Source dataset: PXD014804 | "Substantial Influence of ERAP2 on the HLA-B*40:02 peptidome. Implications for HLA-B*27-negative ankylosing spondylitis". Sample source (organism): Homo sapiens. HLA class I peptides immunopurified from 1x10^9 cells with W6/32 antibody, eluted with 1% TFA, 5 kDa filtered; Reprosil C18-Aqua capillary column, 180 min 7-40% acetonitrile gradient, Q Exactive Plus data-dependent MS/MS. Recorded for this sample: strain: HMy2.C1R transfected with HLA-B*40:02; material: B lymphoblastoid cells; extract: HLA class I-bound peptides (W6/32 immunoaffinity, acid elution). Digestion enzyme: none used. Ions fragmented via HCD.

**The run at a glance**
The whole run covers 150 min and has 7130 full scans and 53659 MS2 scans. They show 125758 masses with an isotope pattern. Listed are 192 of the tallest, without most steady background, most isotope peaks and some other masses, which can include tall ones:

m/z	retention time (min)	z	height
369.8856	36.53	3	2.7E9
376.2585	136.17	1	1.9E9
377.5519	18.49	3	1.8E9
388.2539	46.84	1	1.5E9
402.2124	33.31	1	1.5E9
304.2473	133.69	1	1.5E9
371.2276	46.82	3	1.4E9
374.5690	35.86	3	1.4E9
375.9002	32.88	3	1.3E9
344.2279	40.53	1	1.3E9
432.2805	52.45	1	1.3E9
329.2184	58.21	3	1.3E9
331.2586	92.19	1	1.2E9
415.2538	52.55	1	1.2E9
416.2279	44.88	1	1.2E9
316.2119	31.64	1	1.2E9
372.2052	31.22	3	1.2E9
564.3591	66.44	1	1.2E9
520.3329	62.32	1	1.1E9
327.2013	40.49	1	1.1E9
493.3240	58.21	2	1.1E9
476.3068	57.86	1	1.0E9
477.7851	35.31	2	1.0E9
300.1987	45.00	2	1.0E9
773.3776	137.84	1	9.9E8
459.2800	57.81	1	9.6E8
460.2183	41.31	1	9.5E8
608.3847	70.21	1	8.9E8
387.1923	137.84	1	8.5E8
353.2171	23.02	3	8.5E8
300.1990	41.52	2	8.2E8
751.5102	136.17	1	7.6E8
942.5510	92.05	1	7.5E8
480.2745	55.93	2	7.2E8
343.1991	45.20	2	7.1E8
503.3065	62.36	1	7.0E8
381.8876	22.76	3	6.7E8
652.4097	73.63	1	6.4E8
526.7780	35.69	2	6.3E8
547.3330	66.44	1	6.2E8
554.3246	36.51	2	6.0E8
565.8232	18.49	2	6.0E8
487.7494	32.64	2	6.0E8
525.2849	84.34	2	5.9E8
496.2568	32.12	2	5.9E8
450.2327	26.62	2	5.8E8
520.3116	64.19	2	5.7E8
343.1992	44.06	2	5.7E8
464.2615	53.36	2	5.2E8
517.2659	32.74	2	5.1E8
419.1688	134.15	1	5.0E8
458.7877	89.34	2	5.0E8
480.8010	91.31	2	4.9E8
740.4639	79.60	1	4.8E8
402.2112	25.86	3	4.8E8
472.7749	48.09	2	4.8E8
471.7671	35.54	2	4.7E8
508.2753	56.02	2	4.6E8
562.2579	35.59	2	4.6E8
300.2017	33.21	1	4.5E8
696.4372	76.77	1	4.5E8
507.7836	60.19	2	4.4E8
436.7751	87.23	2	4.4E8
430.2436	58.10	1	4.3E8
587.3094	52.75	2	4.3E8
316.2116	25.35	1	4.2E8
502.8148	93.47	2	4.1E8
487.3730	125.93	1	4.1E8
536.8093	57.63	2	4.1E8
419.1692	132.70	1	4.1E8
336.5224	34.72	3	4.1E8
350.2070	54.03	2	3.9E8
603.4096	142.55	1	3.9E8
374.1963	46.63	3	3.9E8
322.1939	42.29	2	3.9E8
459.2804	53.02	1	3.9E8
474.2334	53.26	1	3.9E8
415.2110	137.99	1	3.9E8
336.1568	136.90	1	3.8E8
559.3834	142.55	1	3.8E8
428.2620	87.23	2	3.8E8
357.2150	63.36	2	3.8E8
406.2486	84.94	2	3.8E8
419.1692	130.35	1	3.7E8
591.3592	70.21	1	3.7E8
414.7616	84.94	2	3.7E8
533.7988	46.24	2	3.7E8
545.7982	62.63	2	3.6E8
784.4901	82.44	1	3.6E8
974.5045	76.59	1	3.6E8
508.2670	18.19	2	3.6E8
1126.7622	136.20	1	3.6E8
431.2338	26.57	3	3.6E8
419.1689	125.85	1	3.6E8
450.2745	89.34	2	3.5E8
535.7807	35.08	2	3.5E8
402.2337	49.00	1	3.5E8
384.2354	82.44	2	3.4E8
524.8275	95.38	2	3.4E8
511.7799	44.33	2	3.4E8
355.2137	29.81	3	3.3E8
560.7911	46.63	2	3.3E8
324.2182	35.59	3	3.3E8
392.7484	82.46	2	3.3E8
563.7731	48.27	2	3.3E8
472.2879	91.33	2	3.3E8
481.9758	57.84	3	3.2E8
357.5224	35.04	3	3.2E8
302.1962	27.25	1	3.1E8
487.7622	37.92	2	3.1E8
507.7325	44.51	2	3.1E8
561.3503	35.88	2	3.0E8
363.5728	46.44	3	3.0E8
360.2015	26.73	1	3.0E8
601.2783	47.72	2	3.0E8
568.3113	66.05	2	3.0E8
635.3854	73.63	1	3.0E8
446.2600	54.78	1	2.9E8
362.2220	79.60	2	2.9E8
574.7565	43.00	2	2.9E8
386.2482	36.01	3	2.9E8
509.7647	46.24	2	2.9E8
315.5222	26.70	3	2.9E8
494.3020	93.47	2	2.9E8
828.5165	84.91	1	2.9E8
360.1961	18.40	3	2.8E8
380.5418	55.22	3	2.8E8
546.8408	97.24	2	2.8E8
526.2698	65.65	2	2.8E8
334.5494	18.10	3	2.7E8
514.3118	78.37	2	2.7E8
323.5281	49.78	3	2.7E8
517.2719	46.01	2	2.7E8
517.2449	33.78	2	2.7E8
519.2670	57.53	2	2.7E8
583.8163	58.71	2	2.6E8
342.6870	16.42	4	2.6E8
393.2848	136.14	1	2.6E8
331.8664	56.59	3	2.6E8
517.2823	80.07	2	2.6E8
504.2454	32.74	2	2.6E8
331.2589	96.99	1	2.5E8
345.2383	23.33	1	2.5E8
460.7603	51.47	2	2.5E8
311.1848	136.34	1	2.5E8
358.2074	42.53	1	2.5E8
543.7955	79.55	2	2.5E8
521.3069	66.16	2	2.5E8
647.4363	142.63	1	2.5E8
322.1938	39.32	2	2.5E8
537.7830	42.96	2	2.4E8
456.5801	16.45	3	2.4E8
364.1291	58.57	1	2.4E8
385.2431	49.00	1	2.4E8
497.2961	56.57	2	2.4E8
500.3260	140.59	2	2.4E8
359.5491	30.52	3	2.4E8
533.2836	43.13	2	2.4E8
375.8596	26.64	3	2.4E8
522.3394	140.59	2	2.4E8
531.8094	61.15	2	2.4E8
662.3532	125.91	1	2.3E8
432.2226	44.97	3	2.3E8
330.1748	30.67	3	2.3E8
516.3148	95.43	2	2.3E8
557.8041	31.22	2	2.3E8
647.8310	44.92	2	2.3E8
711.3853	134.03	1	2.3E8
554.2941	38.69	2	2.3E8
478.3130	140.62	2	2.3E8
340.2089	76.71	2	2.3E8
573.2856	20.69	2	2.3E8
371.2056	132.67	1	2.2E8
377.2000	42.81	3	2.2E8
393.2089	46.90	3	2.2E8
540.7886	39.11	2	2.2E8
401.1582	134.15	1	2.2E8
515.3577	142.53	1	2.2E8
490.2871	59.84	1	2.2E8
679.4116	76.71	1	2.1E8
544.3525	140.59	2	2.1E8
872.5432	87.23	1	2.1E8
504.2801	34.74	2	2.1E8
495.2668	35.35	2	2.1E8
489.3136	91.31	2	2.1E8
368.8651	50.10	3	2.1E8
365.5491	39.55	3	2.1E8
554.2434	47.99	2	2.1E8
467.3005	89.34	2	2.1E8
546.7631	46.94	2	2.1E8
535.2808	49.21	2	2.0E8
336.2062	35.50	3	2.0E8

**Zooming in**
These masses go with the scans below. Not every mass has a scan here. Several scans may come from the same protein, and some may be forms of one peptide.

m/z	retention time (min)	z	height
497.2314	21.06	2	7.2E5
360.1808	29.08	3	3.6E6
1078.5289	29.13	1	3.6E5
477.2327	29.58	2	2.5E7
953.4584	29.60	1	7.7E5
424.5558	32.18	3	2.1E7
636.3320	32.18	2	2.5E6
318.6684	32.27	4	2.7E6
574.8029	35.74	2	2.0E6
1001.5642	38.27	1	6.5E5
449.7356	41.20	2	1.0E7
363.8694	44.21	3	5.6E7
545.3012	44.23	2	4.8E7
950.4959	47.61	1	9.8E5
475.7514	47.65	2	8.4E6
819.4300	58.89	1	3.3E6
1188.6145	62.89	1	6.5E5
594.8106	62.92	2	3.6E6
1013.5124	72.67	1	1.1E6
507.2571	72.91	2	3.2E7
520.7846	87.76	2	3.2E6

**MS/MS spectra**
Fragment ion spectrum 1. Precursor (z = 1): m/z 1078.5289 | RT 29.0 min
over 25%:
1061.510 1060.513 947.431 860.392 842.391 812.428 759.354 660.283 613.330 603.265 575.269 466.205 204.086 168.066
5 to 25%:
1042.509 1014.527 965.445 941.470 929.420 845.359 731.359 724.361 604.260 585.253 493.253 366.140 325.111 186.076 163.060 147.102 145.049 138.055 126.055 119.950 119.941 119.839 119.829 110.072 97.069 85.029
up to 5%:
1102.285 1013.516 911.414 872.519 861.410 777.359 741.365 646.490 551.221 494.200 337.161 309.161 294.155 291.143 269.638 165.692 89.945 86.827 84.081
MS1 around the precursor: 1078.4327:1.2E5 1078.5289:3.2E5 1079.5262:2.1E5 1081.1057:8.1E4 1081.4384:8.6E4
Assignments: 613.330 (y6+); 812.428 (y8+ +AQ); 941.470 (y9+ +E); 466.205 (b4+); 603.265 (b5+ +H); 660.283 (b6+ +G); 759.354 (b7+ +V); 947.431 (b9+ +TS); 724.361 (y7-NH3+); 585.253 (b5-H2O+); 842.391 (b8-H2O+); 929.420 (b9-H2O+); 575.269 (a5+); 731.359 (a7+); 1060.513 (prec-H2O+); 1061.510 (prec-NH3+); 294.155 (int. HGV); 337.161 (int. AQH); 110.072 (H immonium)
Peptide: HEAQHGVTSL
P(correct): 99%
From: POZ-, AT hook-, and zinc finger-containing protein 1 (PATZ1, Q9HBE1)

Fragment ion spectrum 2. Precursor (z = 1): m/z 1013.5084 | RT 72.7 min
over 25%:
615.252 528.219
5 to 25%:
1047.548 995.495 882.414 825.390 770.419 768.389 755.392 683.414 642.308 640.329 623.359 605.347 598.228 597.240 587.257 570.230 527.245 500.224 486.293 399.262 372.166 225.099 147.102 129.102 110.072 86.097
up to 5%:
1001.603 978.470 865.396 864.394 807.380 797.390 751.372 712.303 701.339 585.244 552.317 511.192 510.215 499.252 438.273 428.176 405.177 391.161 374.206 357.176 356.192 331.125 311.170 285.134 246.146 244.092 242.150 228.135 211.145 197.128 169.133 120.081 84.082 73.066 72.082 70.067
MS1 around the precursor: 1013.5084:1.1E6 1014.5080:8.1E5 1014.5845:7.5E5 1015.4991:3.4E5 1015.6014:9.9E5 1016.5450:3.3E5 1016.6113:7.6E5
Assignments: 399.262 (y4+); 486.293 (y5+ +S); 623.359 (y6+ +H); 770.419 (y7+ +F); 244.092 (b2+ +NE); 391.161 (b3+ +F); 528.219 (b4+ +H); 615.252 (b5+ +S); 712.303 (b6+ +P); 825.390 (b7+ +I); 882.414 (b8+ +G); 605.347 (y6-H2O+); 510.215 (b4-H2O+); 511.192 (b4-NH3+); 597.240 (b5-H2O+); 598.228 (b5-NH3+); 807.380 (b7-H2O+); 864.394 (b8-H2O+); 500.224 (a4+); 587.257 (a5+); 797.390 (a7+); 995.495 (prec-H2O+); 211.145 (int. PI); 225.099 (int. HS); 285.134 (int. FH); 372.166 (int. FHS); 70.067 (P immonium); 86.097 (L/I immonium); 110.072 (H immonium); 120.081 (F immonium)
Peptide: NEFHSPIGL
P(correct): 99%
From: Myocyte-specific enhancer factor 2C (MEF2C, Q06413)

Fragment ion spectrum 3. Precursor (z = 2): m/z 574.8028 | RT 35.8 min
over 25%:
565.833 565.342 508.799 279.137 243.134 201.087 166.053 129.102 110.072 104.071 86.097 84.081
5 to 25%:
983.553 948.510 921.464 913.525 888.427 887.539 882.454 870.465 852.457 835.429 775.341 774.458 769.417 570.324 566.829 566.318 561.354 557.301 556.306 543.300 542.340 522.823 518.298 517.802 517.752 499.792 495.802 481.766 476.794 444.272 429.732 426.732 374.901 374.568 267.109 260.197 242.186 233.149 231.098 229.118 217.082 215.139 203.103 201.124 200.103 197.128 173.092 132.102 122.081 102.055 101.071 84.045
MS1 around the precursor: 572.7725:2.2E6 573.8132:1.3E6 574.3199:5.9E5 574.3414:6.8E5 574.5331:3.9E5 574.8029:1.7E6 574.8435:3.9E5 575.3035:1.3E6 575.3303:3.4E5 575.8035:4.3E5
Assignments: 166.053 (y1+ +M(ox)); 279.137 (y2+ +L); 835.429 (y7+); 948.510 (y8+ +L); 201.087 (b2+ +AE); 570.324 (b5+ +LKQ); 769.417 (b7+ +AQ); 870.465 (b8+ +T); 983.553 (b9+ +L); 215.139 (y2-CH4SO+); 852.457 (b8-H2O+); 426.732 (b8-H2O++); 173.092 (a2+); 84.045 (E-H2O immonium); 84.081 (K-NH3 immonium); 86.097 (L/I immonium); 101.071 (Q immonium); 102.055 (E immonium)
Peptide: AELKQAQTLM(ox)
P(correct): 99%
From: COMM domain-containing protein 4 (COMMD4, Q9H0A8)

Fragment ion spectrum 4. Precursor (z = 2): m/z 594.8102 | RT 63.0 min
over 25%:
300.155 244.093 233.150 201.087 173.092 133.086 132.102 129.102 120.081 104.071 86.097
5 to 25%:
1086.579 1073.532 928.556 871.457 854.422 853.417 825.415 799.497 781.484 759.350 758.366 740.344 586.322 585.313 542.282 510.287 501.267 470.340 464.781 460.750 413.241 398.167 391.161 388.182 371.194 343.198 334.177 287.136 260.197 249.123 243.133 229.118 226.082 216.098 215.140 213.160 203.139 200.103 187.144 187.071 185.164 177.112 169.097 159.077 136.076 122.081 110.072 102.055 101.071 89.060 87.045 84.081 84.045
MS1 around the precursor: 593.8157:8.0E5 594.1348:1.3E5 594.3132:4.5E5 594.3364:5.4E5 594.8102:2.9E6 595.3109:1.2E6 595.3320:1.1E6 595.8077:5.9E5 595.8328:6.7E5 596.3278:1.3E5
Assignments: 132.102 (y1+ +L); 233.150 (y2+ +T); 201.087 (b2+ +AE); 300.155 (b3+ +V); 413.241 (b4+ +L); 542.282 (b5+ +E); 215.140 (y2-H2O+); 343.198 (y3-H2O+); 501.267 (y5-H2O+); 758.366 (y7-H2O+); 759.350 (y7-NH3+); 871.457 (y8-H2O+); 740.344 (b7-NH3+); 173.092 (a2+); 159.077 (int. SA); 185.164 (int. VL-CO); 200.103 (int. AQ); 213.160 (int. VL); 216.098 (int. QS); 229.118 (int. EV); 243.133 (int. LE); 287.136 (int. QSA); 371.194 (int. LEQ); 388.182 (int. SAQT); 84.045 (E-H2O immonium); 86.097 (L/I immonium); 101.071 (Q immonium); 102.055 (E immonium)
Peptide: AEVLEQSAQTL
P(correct): 99%
From: Ras GTPase-activating protein 4 (RASA4, O43374) (or a close relative)

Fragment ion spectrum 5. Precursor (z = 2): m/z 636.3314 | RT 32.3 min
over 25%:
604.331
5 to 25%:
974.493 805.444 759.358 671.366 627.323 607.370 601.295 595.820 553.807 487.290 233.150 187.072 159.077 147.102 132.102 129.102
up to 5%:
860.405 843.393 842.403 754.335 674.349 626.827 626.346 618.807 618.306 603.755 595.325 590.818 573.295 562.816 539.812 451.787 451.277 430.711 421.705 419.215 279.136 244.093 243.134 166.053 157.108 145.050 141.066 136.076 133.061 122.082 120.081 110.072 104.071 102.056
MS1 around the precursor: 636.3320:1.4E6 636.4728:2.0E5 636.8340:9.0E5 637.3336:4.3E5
Assignments: 166.053 (y1+ +M(ox)); 671.366 (y5+); 601.295 (b5+); 419.215 (b7++ +HV); 553.807 (b9++ +LR); 607.370 (y5-CH4SO+); 573.295 (a5+); 604.331 (prec-CH4SO++); 627.323 (prec-H2O++); 102.056 (E immonium); 110.072 (H immonium)
Peptide: REISDHVLRM(ox)
P(correct): 90%
From: DNA replication licensing factor MCM3 (MCM3, P25205)

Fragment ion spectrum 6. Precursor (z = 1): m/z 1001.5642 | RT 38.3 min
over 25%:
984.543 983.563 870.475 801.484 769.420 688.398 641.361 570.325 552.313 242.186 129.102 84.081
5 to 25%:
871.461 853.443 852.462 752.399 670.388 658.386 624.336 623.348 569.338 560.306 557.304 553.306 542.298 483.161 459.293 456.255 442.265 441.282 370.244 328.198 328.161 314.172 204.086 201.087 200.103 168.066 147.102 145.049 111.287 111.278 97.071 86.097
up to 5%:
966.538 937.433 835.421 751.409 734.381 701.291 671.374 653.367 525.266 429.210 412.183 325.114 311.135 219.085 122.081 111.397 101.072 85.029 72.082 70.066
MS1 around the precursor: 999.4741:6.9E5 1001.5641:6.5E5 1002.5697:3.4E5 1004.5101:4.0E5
Relative to scan 3, the neutral mass is about 147.03 Da lighter. The peaks in common include that scan's b2+, b5+, b7+ and b8+. Moved by the same mass: that scan's y7+ to 688.398 (y6+ here), y8+ to 801.484 (y7+ here).
Assignments: 560.306 (y5+); 688.398 (y6+ +K); 801.484 (y7+ +L); 201.087 (b2+ +AE); 314.172 (b3+ +L); 442.265 (b4+ +K); 570.325 (b5+ +Q); 641.361 (b6+ +A); 769.420 (b7+ +Q); 870.475 (b8+ +T); 542.298 (y5-H2O+); 670.388 (y6-H2O+); 671.374 (y6-NH3+); 552.313 (b5-H2O+); 553.306 (b5-NH3+); 623.348 (b6-H2O+); 624.336 (b6-NH3+); 751.409 (b7-H2O+); 752.399 (b7-NH3+); 852.462 (b8-H2O+); 853.443 (b8-NH3+); 983.563 (prec-H2O+); 984.543 (prec-NH3+); 200.103 (int. QA); 242.186 (int. LK); 328.161 (int. QAQ); 328.198 (int. KQA); 370.244 (int. LKQ); 429.210 (int. QAQT); 441.282 (int. LKQA); 456.255 (int. KQAQ); 84.081 (K-NH3 immonium); 86.097 (L/I immonium); 101.072 (Q immonium)
Peptide: AELKQAQTL
P(correct): 99%
From: COMM domain-containing protein 4 (COMMD4, Q9H0A8)

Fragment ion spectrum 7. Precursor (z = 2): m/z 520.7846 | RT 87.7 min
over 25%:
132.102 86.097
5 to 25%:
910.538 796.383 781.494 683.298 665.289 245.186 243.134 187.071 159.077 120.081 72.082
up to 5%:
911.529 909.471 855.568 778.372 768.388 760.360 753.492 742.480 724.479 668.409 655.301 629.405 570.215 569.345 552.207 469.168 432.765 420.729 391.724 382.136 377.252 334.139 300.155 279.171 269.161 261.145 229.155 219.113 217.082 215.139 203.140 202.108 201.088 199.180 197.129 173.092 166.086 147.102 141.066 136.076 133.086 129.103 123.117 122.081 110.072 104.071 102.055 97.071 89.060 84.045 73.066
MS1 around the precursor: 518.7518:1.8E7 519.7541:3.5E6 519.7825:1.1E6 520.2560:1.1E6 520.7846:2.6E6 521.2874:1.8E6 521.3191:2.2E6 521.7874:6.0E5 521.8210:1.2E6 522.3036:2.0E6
Assignments: 132.102 (y1+ +L); 245.186 (y2+ +I); 382.136 (b3+ +DEH); 469.168 (b4+ +S); 570.215 (b5+ +T); 683.298 (b6+ +L); 796.383 (b7+ +L); 909.471 (b8+ +I); 552.207 (b5-H2O+); 665.289 (b6-H2O+); 778.372 (b7-H2O+); 217.082 (a2+); 655.301 (a6+); 768.388 (a7+); 197.129 (int. TL-H2O); 215.139 (int. TL); 84.045 (E-H2O immonium); 86.097 (L/I immonium); 102.055 (E immonium); 110.072 (H immonium)
Peptide: DEHSTLLIL
P(correct): 95%
From: Huntingtin (HTT, P42858)

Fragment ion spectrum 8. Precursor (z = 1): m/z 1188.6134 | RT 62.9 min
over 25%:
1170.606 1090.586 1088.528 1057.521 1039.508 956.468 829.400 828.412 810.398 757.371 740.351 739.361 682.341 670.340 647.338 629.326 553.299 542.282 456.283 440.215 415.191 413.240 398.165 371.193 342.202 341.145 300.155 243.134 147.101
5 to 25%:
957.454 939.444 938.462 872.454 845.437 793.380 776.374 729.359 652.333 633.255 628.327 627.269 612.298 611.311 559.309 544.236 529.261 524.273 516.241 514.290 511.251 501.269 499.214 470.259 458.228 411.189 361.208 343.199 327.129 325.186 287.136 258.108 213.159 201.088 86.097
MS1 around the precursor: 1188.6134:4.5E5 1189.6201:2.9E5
Same neutral mass as scan 4, at another charge and at about the same time. The peaks in common include that scan's b2+, b3+, b4+ and b5+.
Assignments: 361.208 (y3+ +QTL); 647.338 (y6+ +QSA); 776.374 (y7+ +E); 201.088 (b2+ +AE); 300.155 (b3+ +V); 413.240 (b4+ +L); 542.282 (b5+ +E); 670.340 (b6+ +Q); 757.371 (b7+ +S); 828.412 (b8+ +A); 956.468 (b9+ +Q); 1057.521 (b10+ +T); 343.199 (y3-H2O+); 501.269 (y5-H2O+); 629.326 (y6-H2O+); 524.273 (b5-H2O+); 652.333 (b6-H2O+); 739.361 (b7-H2O+); 740.351 (b7-NH3+); 810.398 (b8-H2O+); 938.462 (b9-H2O+); 939.444 (b9-NH3+); 1039.508 (b10-H2O+); 514.290 (a5+); 1170.606 (prec-H2O+); 213.159 (int. VL); 243.134 (int. LE); 258.108 (int. EQ); 287.136 (int. QSA); 342.202 (int. EVL); 371.193 (int. LEQ); 415.191 (int. QSAQ); 458.228 (int. LEQS); 470.259 (int. VLEQ); 86.097 (L/I immonium)
Peptide: AEVLEQSAQTL
P(correct): 99%
From: Ras GTPase-activating protein 4 (RASA4, O43374) (or a close relative)

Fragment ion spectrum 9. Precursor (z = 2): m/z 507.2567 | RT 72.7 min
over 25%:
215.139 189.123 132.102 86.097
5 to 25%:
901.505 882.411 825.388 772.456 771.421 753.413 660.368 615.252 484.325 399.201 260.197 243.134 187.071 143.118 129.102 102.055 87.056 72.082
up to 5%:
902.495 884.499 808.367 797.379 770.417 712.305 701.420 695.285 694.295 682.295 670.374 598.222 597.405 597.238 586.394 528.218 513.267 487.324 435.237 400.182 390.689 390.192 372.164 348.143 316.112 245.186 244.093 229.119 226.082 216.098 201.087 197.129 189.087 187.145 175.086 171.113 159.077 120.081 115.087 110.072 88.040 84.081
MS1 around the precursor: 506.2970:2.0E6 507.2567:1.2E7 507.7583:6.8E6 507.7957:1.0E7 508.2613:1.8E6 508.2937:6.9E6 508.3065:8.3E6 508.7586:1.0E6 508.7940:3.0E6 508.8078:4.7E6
The same neutral mass as scan 2, in a different charge state and at about the same time. Shared peaks include that scan's b2+, b4+, b5+, b6+, b7+, b8+ and y7+.
Assignments: 132.102 (y1+ +L); 189.123 (y2+ +G); 770.417 (y7+); 244.093 (b2+ +NE); 528.218 (b4+ +FH); 615.252 (b5+ +S); 712.305 (b6+ +P); 825.388 (b7+ +I); 882.411 (b8+ +G); 171.113 (y2-H2O+); 226.082 (b2-H2O+); 597.238 (b5-H2O+); 598.222 (b5-NH3+); 694.295 (b6-H2O+); 695.285 (b6-NH3+); 348.143 (b6-NH3++); 808.367 (b7-NH3+); 87.056 (a1+); 216.098 (a2+); 372.164 (int. FHS); 435.237 (int. HSPI); 86.097 (L/I immonium); 102.055 (E immonium); 110.072 (H immonium); 120.081 (F immonium)
Peptide: NEFHSPIGL
P(correct): 99%
From: Myocyte-specific enhancer factor 2C (MEF2C, Q06413)
Likely also present: LEADVNIKL, charge 2, m/z 507.80; its peaks: 243.134 (b2+); 260.197 (y2+); 487.324 (y4+); 586.394 (y5+); 701.420 (y6+); 772.456 (y7+); 901.505 (y8+)

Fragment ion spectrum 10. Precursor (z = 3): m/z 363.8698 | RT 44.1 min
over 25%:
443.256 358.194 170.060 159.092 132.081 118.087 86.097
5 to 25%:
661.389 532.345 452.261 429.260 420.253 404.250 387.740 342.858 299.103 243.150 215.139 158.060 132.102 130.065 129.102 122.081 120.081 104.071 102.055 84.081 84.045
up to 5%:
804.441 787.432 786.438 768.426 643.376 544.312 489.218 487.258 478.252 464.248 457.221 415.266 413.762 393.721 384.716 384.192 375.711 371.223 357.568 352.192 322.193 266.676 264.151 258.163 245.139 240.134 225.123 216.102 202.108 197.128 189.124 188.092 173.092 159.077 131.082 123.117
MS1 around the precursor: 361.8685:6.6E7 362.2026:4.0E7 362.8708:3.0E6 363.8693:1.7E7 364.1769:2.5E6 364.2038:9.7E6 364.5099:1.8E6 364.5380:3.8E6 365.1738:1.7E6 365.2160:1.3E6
Assignments: 118.087 (y1+ +V); 189.124 (y2+ +A); 404.250 (y4+ +KS); 532.345 (y5+ +K); 266.676 (y5++); 661.389 (y6+ +E); 387.740 (y7++ +L); 452.261 (y8++ +E); 258.163 (y5-NH3++); 643.376 (y6-H2O+); 322.193 (y6-H2O++); 443.256 (y8-H2O++); 478.252 (b8-NH3++); 358.194 (prec-NH3+++); 415.266 (int. KKSA); 84.045 (E-H2O immonium); 84.081 (K-NH3 immonium); 86.097 (L/I immonium); 102.055 (E immonium); 159.092 (W immonium)
Peptide: WELEKKSAV
P(correct): 99%
From: Eukaryotic translation initiation factor 3 subunit H (EIF3H, O15372)

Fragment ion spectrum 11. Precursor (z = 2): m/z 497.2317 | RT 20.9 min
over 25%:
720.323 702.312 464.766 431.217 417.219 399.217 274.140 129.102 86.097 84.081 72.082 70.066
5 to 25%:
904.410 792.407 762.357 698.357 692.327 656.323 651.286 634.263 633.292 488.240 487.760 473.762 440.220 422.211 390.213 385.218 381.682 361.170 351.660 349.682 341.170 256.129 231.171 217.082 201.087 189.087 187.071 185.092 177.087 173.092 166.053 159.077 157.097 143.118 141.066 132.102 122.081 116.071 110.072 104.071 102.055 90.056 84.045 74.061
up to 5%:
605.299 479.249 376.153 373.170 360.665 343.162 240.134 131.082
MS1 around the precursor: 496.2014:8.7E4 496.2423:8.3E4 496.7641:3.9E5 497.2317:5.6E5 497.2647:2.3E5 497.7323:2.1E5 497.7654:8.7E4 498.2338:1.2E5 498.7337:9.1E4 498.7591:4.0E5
Assignments: 90.056 (y1+ +A); 177.087 (y2+ +S); 274.140 (y3+ +P); 361.170 (y4+ +S); 633.292 (b5+); 720.323 (b6+ +S); 360.665 (b6++); 904.410 (b8+ +PS); 159.077 (y2-H2O+); 256.129 (y3-H2O+); 343.162 (y4-H2O+); 240.134 (b2-H2O+); 656.323 (b6-CH4SO+); 702.312 (b6-H2O+); 351.660 (b6-H2O++); 605.299 (a5+); 692.327 (a6+); 376.153 (int. M(ox)EV); 70.066 (P immonium); 72.082 (V immonium); 84.045 (E-H2O immonium); 84.081 (K-NH3 immonium); 102.055 (E immonium)
Peptide: KEM(ox)EVSPSA
P(correct): 99%
From: Huntingtin (HTT, P42858)

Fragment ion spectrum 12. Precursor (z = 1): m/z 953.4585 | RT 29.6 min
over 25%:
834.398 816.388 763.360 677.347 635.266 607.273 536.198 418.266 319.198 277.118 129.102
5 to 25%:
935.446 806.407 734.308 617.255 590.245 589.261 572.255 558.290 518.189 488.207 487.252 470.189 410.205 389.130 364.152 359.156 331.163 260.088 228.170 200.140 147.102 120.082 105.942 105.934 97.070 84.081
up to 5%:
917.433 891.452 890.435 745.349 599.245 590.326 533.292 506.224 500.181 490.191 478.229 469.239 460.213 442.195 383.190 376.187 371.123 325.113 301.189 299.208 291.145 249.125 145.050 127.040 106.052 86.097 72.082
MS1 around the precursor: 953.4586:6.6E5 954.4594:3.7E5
Assignments: 319.198 (y3+ +KAT); 418.266 (y4+ +V); 533.292 (y5+ +D); 677.347 (y7+ +SG); 277.118 (b2+ +FE); 364.152 (b3+ +S); 536.198 (b5+ +GD); 635.266 (b6+ +V); 763.360 (b7+ +K); 834.398 (b8+ +A); 301.189 (y3-H2O+); 518.189 (b5-H2O+); 617.255 (b6-H2O+); 745.349 (b7-H2O+); 816.388 (b8-H2O+); 249.125 (a2+); 607.273 (a6+); 806.407 (a8+); 935.446 (prec-H2O+); 200.140 (int. KA); 228.170 (int. VK); 260.088 (int. SGD); 299.208 (int. VKA); 359.156 (int. SGDV); 389.130 (int. ESGD); 72.082 (V immonium); 84.081 (K-NH3 immonium); 120.082 (F immonium)
Peptide: FESGDVKAT
P(correct): 99%
From: COMM domain-containing protein 4 (COMMD4, Q9H0A8)

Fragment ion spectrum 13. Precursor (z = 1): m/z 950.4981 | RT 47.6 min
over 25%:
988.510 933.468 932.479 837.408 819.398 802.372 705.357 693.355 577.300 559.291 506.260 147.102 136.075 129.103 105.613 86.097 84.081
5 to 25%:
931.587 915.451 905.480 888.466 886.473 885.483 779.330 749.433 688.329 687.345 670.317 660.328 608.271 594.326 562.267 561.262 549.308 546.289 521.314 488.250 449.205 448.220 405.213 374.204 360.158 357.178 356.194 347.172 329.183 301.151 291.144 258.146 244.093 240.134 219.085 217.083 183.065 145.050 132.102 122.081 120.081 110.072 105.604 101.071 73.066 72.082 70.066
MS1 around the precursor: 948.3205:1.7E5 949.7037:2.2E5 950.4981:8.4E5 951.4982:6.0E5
Assignments: 132.102 (y1+ +L); 374.204 (y3+ +QN); 546.289 (y5+ +TA); 693.355 (y6+ +F); 258.146 (b2+ +KE); 405.213 (b3+ +F); 506.260 (b4+ +T); 577.300 (b5+ +A); 705.357 (b6+ +Q); 819.398 (b7+ +N); 356.194 (y3-H2O+); 488.250 (b4-H2O+); 559.291 (b5-H2O+); 687.345 (b6-H2O+); 688.329 (b6-NH3+); 802.372 (b7-NH3+); 932.479 (prec-H2O+); 933.468 (prec-NH3+); 301.151 (int. TAQ); 448.220 (int. FTAQ); 449.205 (int. EFTA); 84.081 (K-NH3 immonium); 86.097 (L/I immonium); 101.071 (Q immonium); 120.081 (F immonium)
Peptide: KEFTAQNL
P(correct): 99%
From: Eukaryotic translation initiation factor 3 subunit H (EIF3H, O15372)

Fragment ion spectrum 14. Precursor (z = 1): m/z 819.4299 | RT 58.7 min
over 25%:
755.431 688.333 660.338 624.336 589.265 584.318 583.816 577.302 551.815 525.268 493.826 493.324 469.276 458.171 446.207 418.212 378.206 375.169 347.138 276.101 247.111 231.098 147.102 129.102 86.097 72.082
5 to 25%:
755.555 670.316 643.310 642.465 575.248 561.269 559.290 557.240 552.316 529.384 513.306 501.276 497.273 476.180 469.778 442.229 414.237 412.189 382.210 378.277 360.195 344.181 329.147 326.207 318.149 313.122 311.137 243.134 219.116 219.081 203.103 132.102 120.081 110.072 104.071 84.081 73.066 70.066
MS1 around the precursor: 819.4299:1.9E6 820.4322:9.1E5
Assignments: 132.102 (y1+ +L); 378.206 (y3+ +M(ox)V); 577.302 (y6+ +AGA); 243.134 (b2+ +LE); 442.229 (b5+ +AGA); 589.265 (b6+ +M(ox)); 688.333 (b7+ +V); 360.195 (y3-H2O+); 513.306 (y6-CH4SO+); 525.268 (b6-CH4SO+); 624.336 (b7-CH4SO+); 670.316 (b7-H2O+); 414.237 (a5+); 561.269 (a6+); 660.338 (a7+); 755.431 (prec-CH4SO+); 276.101 (int. GAM(ox)); 318.149 (int. AM(ox)V); 329.147 (int. EAGA); 347.138 (int. AGAM(ox)); 375.169 (int. GAM(ox)V); 72.082 (V immonium); 86.097 (L/I immonium)
Peptide: LEAGAM(ox)VL
P(correct): 99%
From: DNA replication licensing factor MCM3 (MCM3, P25205)

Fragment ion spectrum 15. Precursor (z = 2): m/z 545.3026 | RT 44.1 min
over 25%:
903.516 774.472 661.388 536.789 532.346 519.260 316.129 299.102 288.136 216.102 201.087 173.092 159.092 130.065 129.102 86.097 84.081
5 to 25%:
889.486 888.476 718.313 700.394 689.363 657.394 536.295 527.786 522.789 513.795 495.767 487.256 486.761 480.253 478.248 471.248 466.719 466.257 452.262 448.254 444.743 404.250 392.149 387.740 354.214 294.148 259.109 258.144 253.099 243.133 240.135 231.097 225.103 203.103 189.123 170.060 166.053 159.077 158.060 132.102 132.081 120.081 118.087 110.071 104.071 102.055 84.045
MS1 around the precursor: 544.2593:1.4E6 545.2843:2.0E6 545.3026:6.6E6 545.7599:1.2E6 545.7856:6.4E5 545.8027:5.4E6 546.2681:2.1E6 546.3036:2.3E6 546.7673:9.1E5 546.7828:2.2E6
The same neutral mass as scan 10, at another charge and at about the same time. Shared peaks include scan 10's y1+, y2+, y4+, y5+, y6+, y7++ and y8++.
Assignments: 118.087 (y1+ +V); 189.123 (y2+ +A); 404.250 (y4+ +KS); 532.346 (y5+ +K); 661.388 (y6+ +E); 774.472 (y7+ +L); 387.740 (y7++); 903.516 (y8+ +E); 452.262 (y8++); 316.129 (b2+ +WE); 486.761 (b8++); 258.144 (y3-H2O+); 478.248 (b8-NH3++); 288.136 (a2+); 536.295 (prec-H2O++); 536.789 (prec-NH3++); 159.077 (int. SA); 243.133 (int. EL); 84.045 (E-H2O immonium); 84.081 (K-NH3 immonium); 86.097 (L/I immonium); 102.055 (E immonium); 159.092 (W immonium)
Peptide: WELEKKSAV
P(correct): 99%
From: Eukaryotic translation initiation factor 3 subunit H (EIF3H, O15372)

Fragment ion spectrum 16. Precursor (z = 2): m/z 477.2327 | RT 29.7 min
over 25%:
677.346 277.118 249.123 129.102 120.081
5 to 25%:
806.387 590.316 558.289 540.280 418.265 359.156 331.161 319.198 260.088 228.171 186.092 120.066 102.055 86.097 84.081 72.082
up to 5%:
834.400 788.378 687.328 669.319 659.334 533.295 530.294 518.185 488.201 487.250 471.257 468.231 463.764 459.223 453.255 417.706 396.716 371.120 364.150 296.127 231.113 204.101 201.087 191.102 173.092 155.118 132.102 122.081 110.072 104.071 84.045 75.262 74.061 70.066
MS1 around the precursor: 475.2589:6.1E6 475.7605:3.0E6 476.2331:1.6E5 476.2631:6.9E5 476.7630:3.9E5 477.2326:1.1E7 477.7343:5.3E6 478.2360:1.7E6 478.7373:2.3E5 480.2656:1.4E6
The same neutral mass as scan 12, in a different charge state and at about the same time. The peaks in common include scan 12's b2+, b3+, b8+, y3+, y4+, y5+ and y7+.
Assignments: 120.066 (y1+ +T); 191.102 (y2+ +A); 319.198 (y3+ +K); 418.265 (y4+ +V); 533.295 (y5+ +D); 590.316 (y6+ +G); 677.346 (y7+ +S); 806.387 (y8+ +E); 277.118 (b2+ +FE); 364.150 (b3+ +S); 834.400 (b8+); 417.706 (b8++); 102.055 (y1-H2O+); 173.092 (y2-H2O+); 659.334 (y7-H2O+); 788.378 (y8-H2O+); 518.185 (b5-H2O+); 249.123 (a2+); 468.231 (prec-H2O++); 228.171 (int. VK); 260.088 (int. SGD); 359.156 (int. SGDV); 72.082 (V immonium); 74.061 (T immonium); 84.045 (E-H2O immonium); 84.081 (K-NH3 immonium); 120.081 (F immonium)
Peptide: FESGDVKAT
P(correct): 99%
From: COMM domain-containing protein 4 (COMMD4, Q9H0A8)

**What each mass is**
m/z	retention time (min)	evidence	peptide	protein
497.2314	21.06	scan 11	KEM(ox)EVSPSA	HTT
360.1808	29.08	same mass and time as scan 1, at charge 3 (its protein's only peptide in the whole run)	HEAQHGVTSL	PATZ1 (rests on one peptide)
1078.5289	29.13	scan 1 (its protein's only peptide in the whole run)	HEAQHGVTSL	PATZ1 (rests on one peptide)
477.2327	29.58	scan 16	FESGDVKAT	COMMD4
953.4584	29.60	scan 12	FESGDVKAT	COMMD4
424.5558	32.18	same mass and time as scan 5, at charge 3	REISDHVLRM(ox)	MCM3
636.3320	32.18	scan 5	REISDHVLRM(ox)	MCM3
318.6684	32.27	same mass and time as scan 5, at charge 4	REISDHVLRM(ox)	MCM3
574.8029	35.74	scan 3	AELKQAQTLM(ox)	COMMD4
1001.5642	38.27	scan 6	AELKQAQTL	COMMD4
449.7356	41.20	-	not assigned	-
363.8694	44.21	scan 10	WELEKKSAV	EIF3H
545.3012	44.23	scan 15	WELEKKSAV	EIF3H
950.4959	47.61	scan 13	KEFTAQNL	EIF3H
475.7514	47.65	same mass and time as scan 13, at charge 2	KEFTAQNL	EIF3H
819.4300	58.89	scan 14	LEAGAM(ox)VL	MCM3
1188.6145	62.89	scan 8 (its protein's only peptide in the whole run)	AEVLEQSAQTL	RASA4 (or a close relative) (rests on one peptide)
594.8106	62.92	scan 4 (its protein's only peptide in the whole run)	AEVLEQSAQTL	RASA4 (or a close relative) (rests on one peptide)
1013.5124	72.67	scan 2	NEFHSPIGL	MEF2C
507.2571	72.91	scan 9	NEFHSPIGL	MEF2C
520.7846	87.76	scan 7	DEHSTLLIL	HTT

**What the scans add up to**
- Scans 3, 6, 12 and 16: 3 peptides of COMM domain-containing protein 4 (COMMD4, Q9H0A8). These scans cover residues 60-68 and 186-195 of its 199 residues.
- Scans 5 and 14: 2 peptides of DNA replication licensing factor MCM3 (MCM3, P25205). These scans cover residues 393-400 and 495-504 of its 808 residues.
- Scans 7 and 11: 2 peptides of Huntingtin (HTT, P42858). These scans cover residues 304-312 and 343-351 of its 3142 residues.
- Scans 10, 13 and 15: 2 peptides of Eukaryotic translation initiation factor 3 subunit H (EIF3H, O15372). These scans cover residues 216-224 and 331-338 of its 352 residues.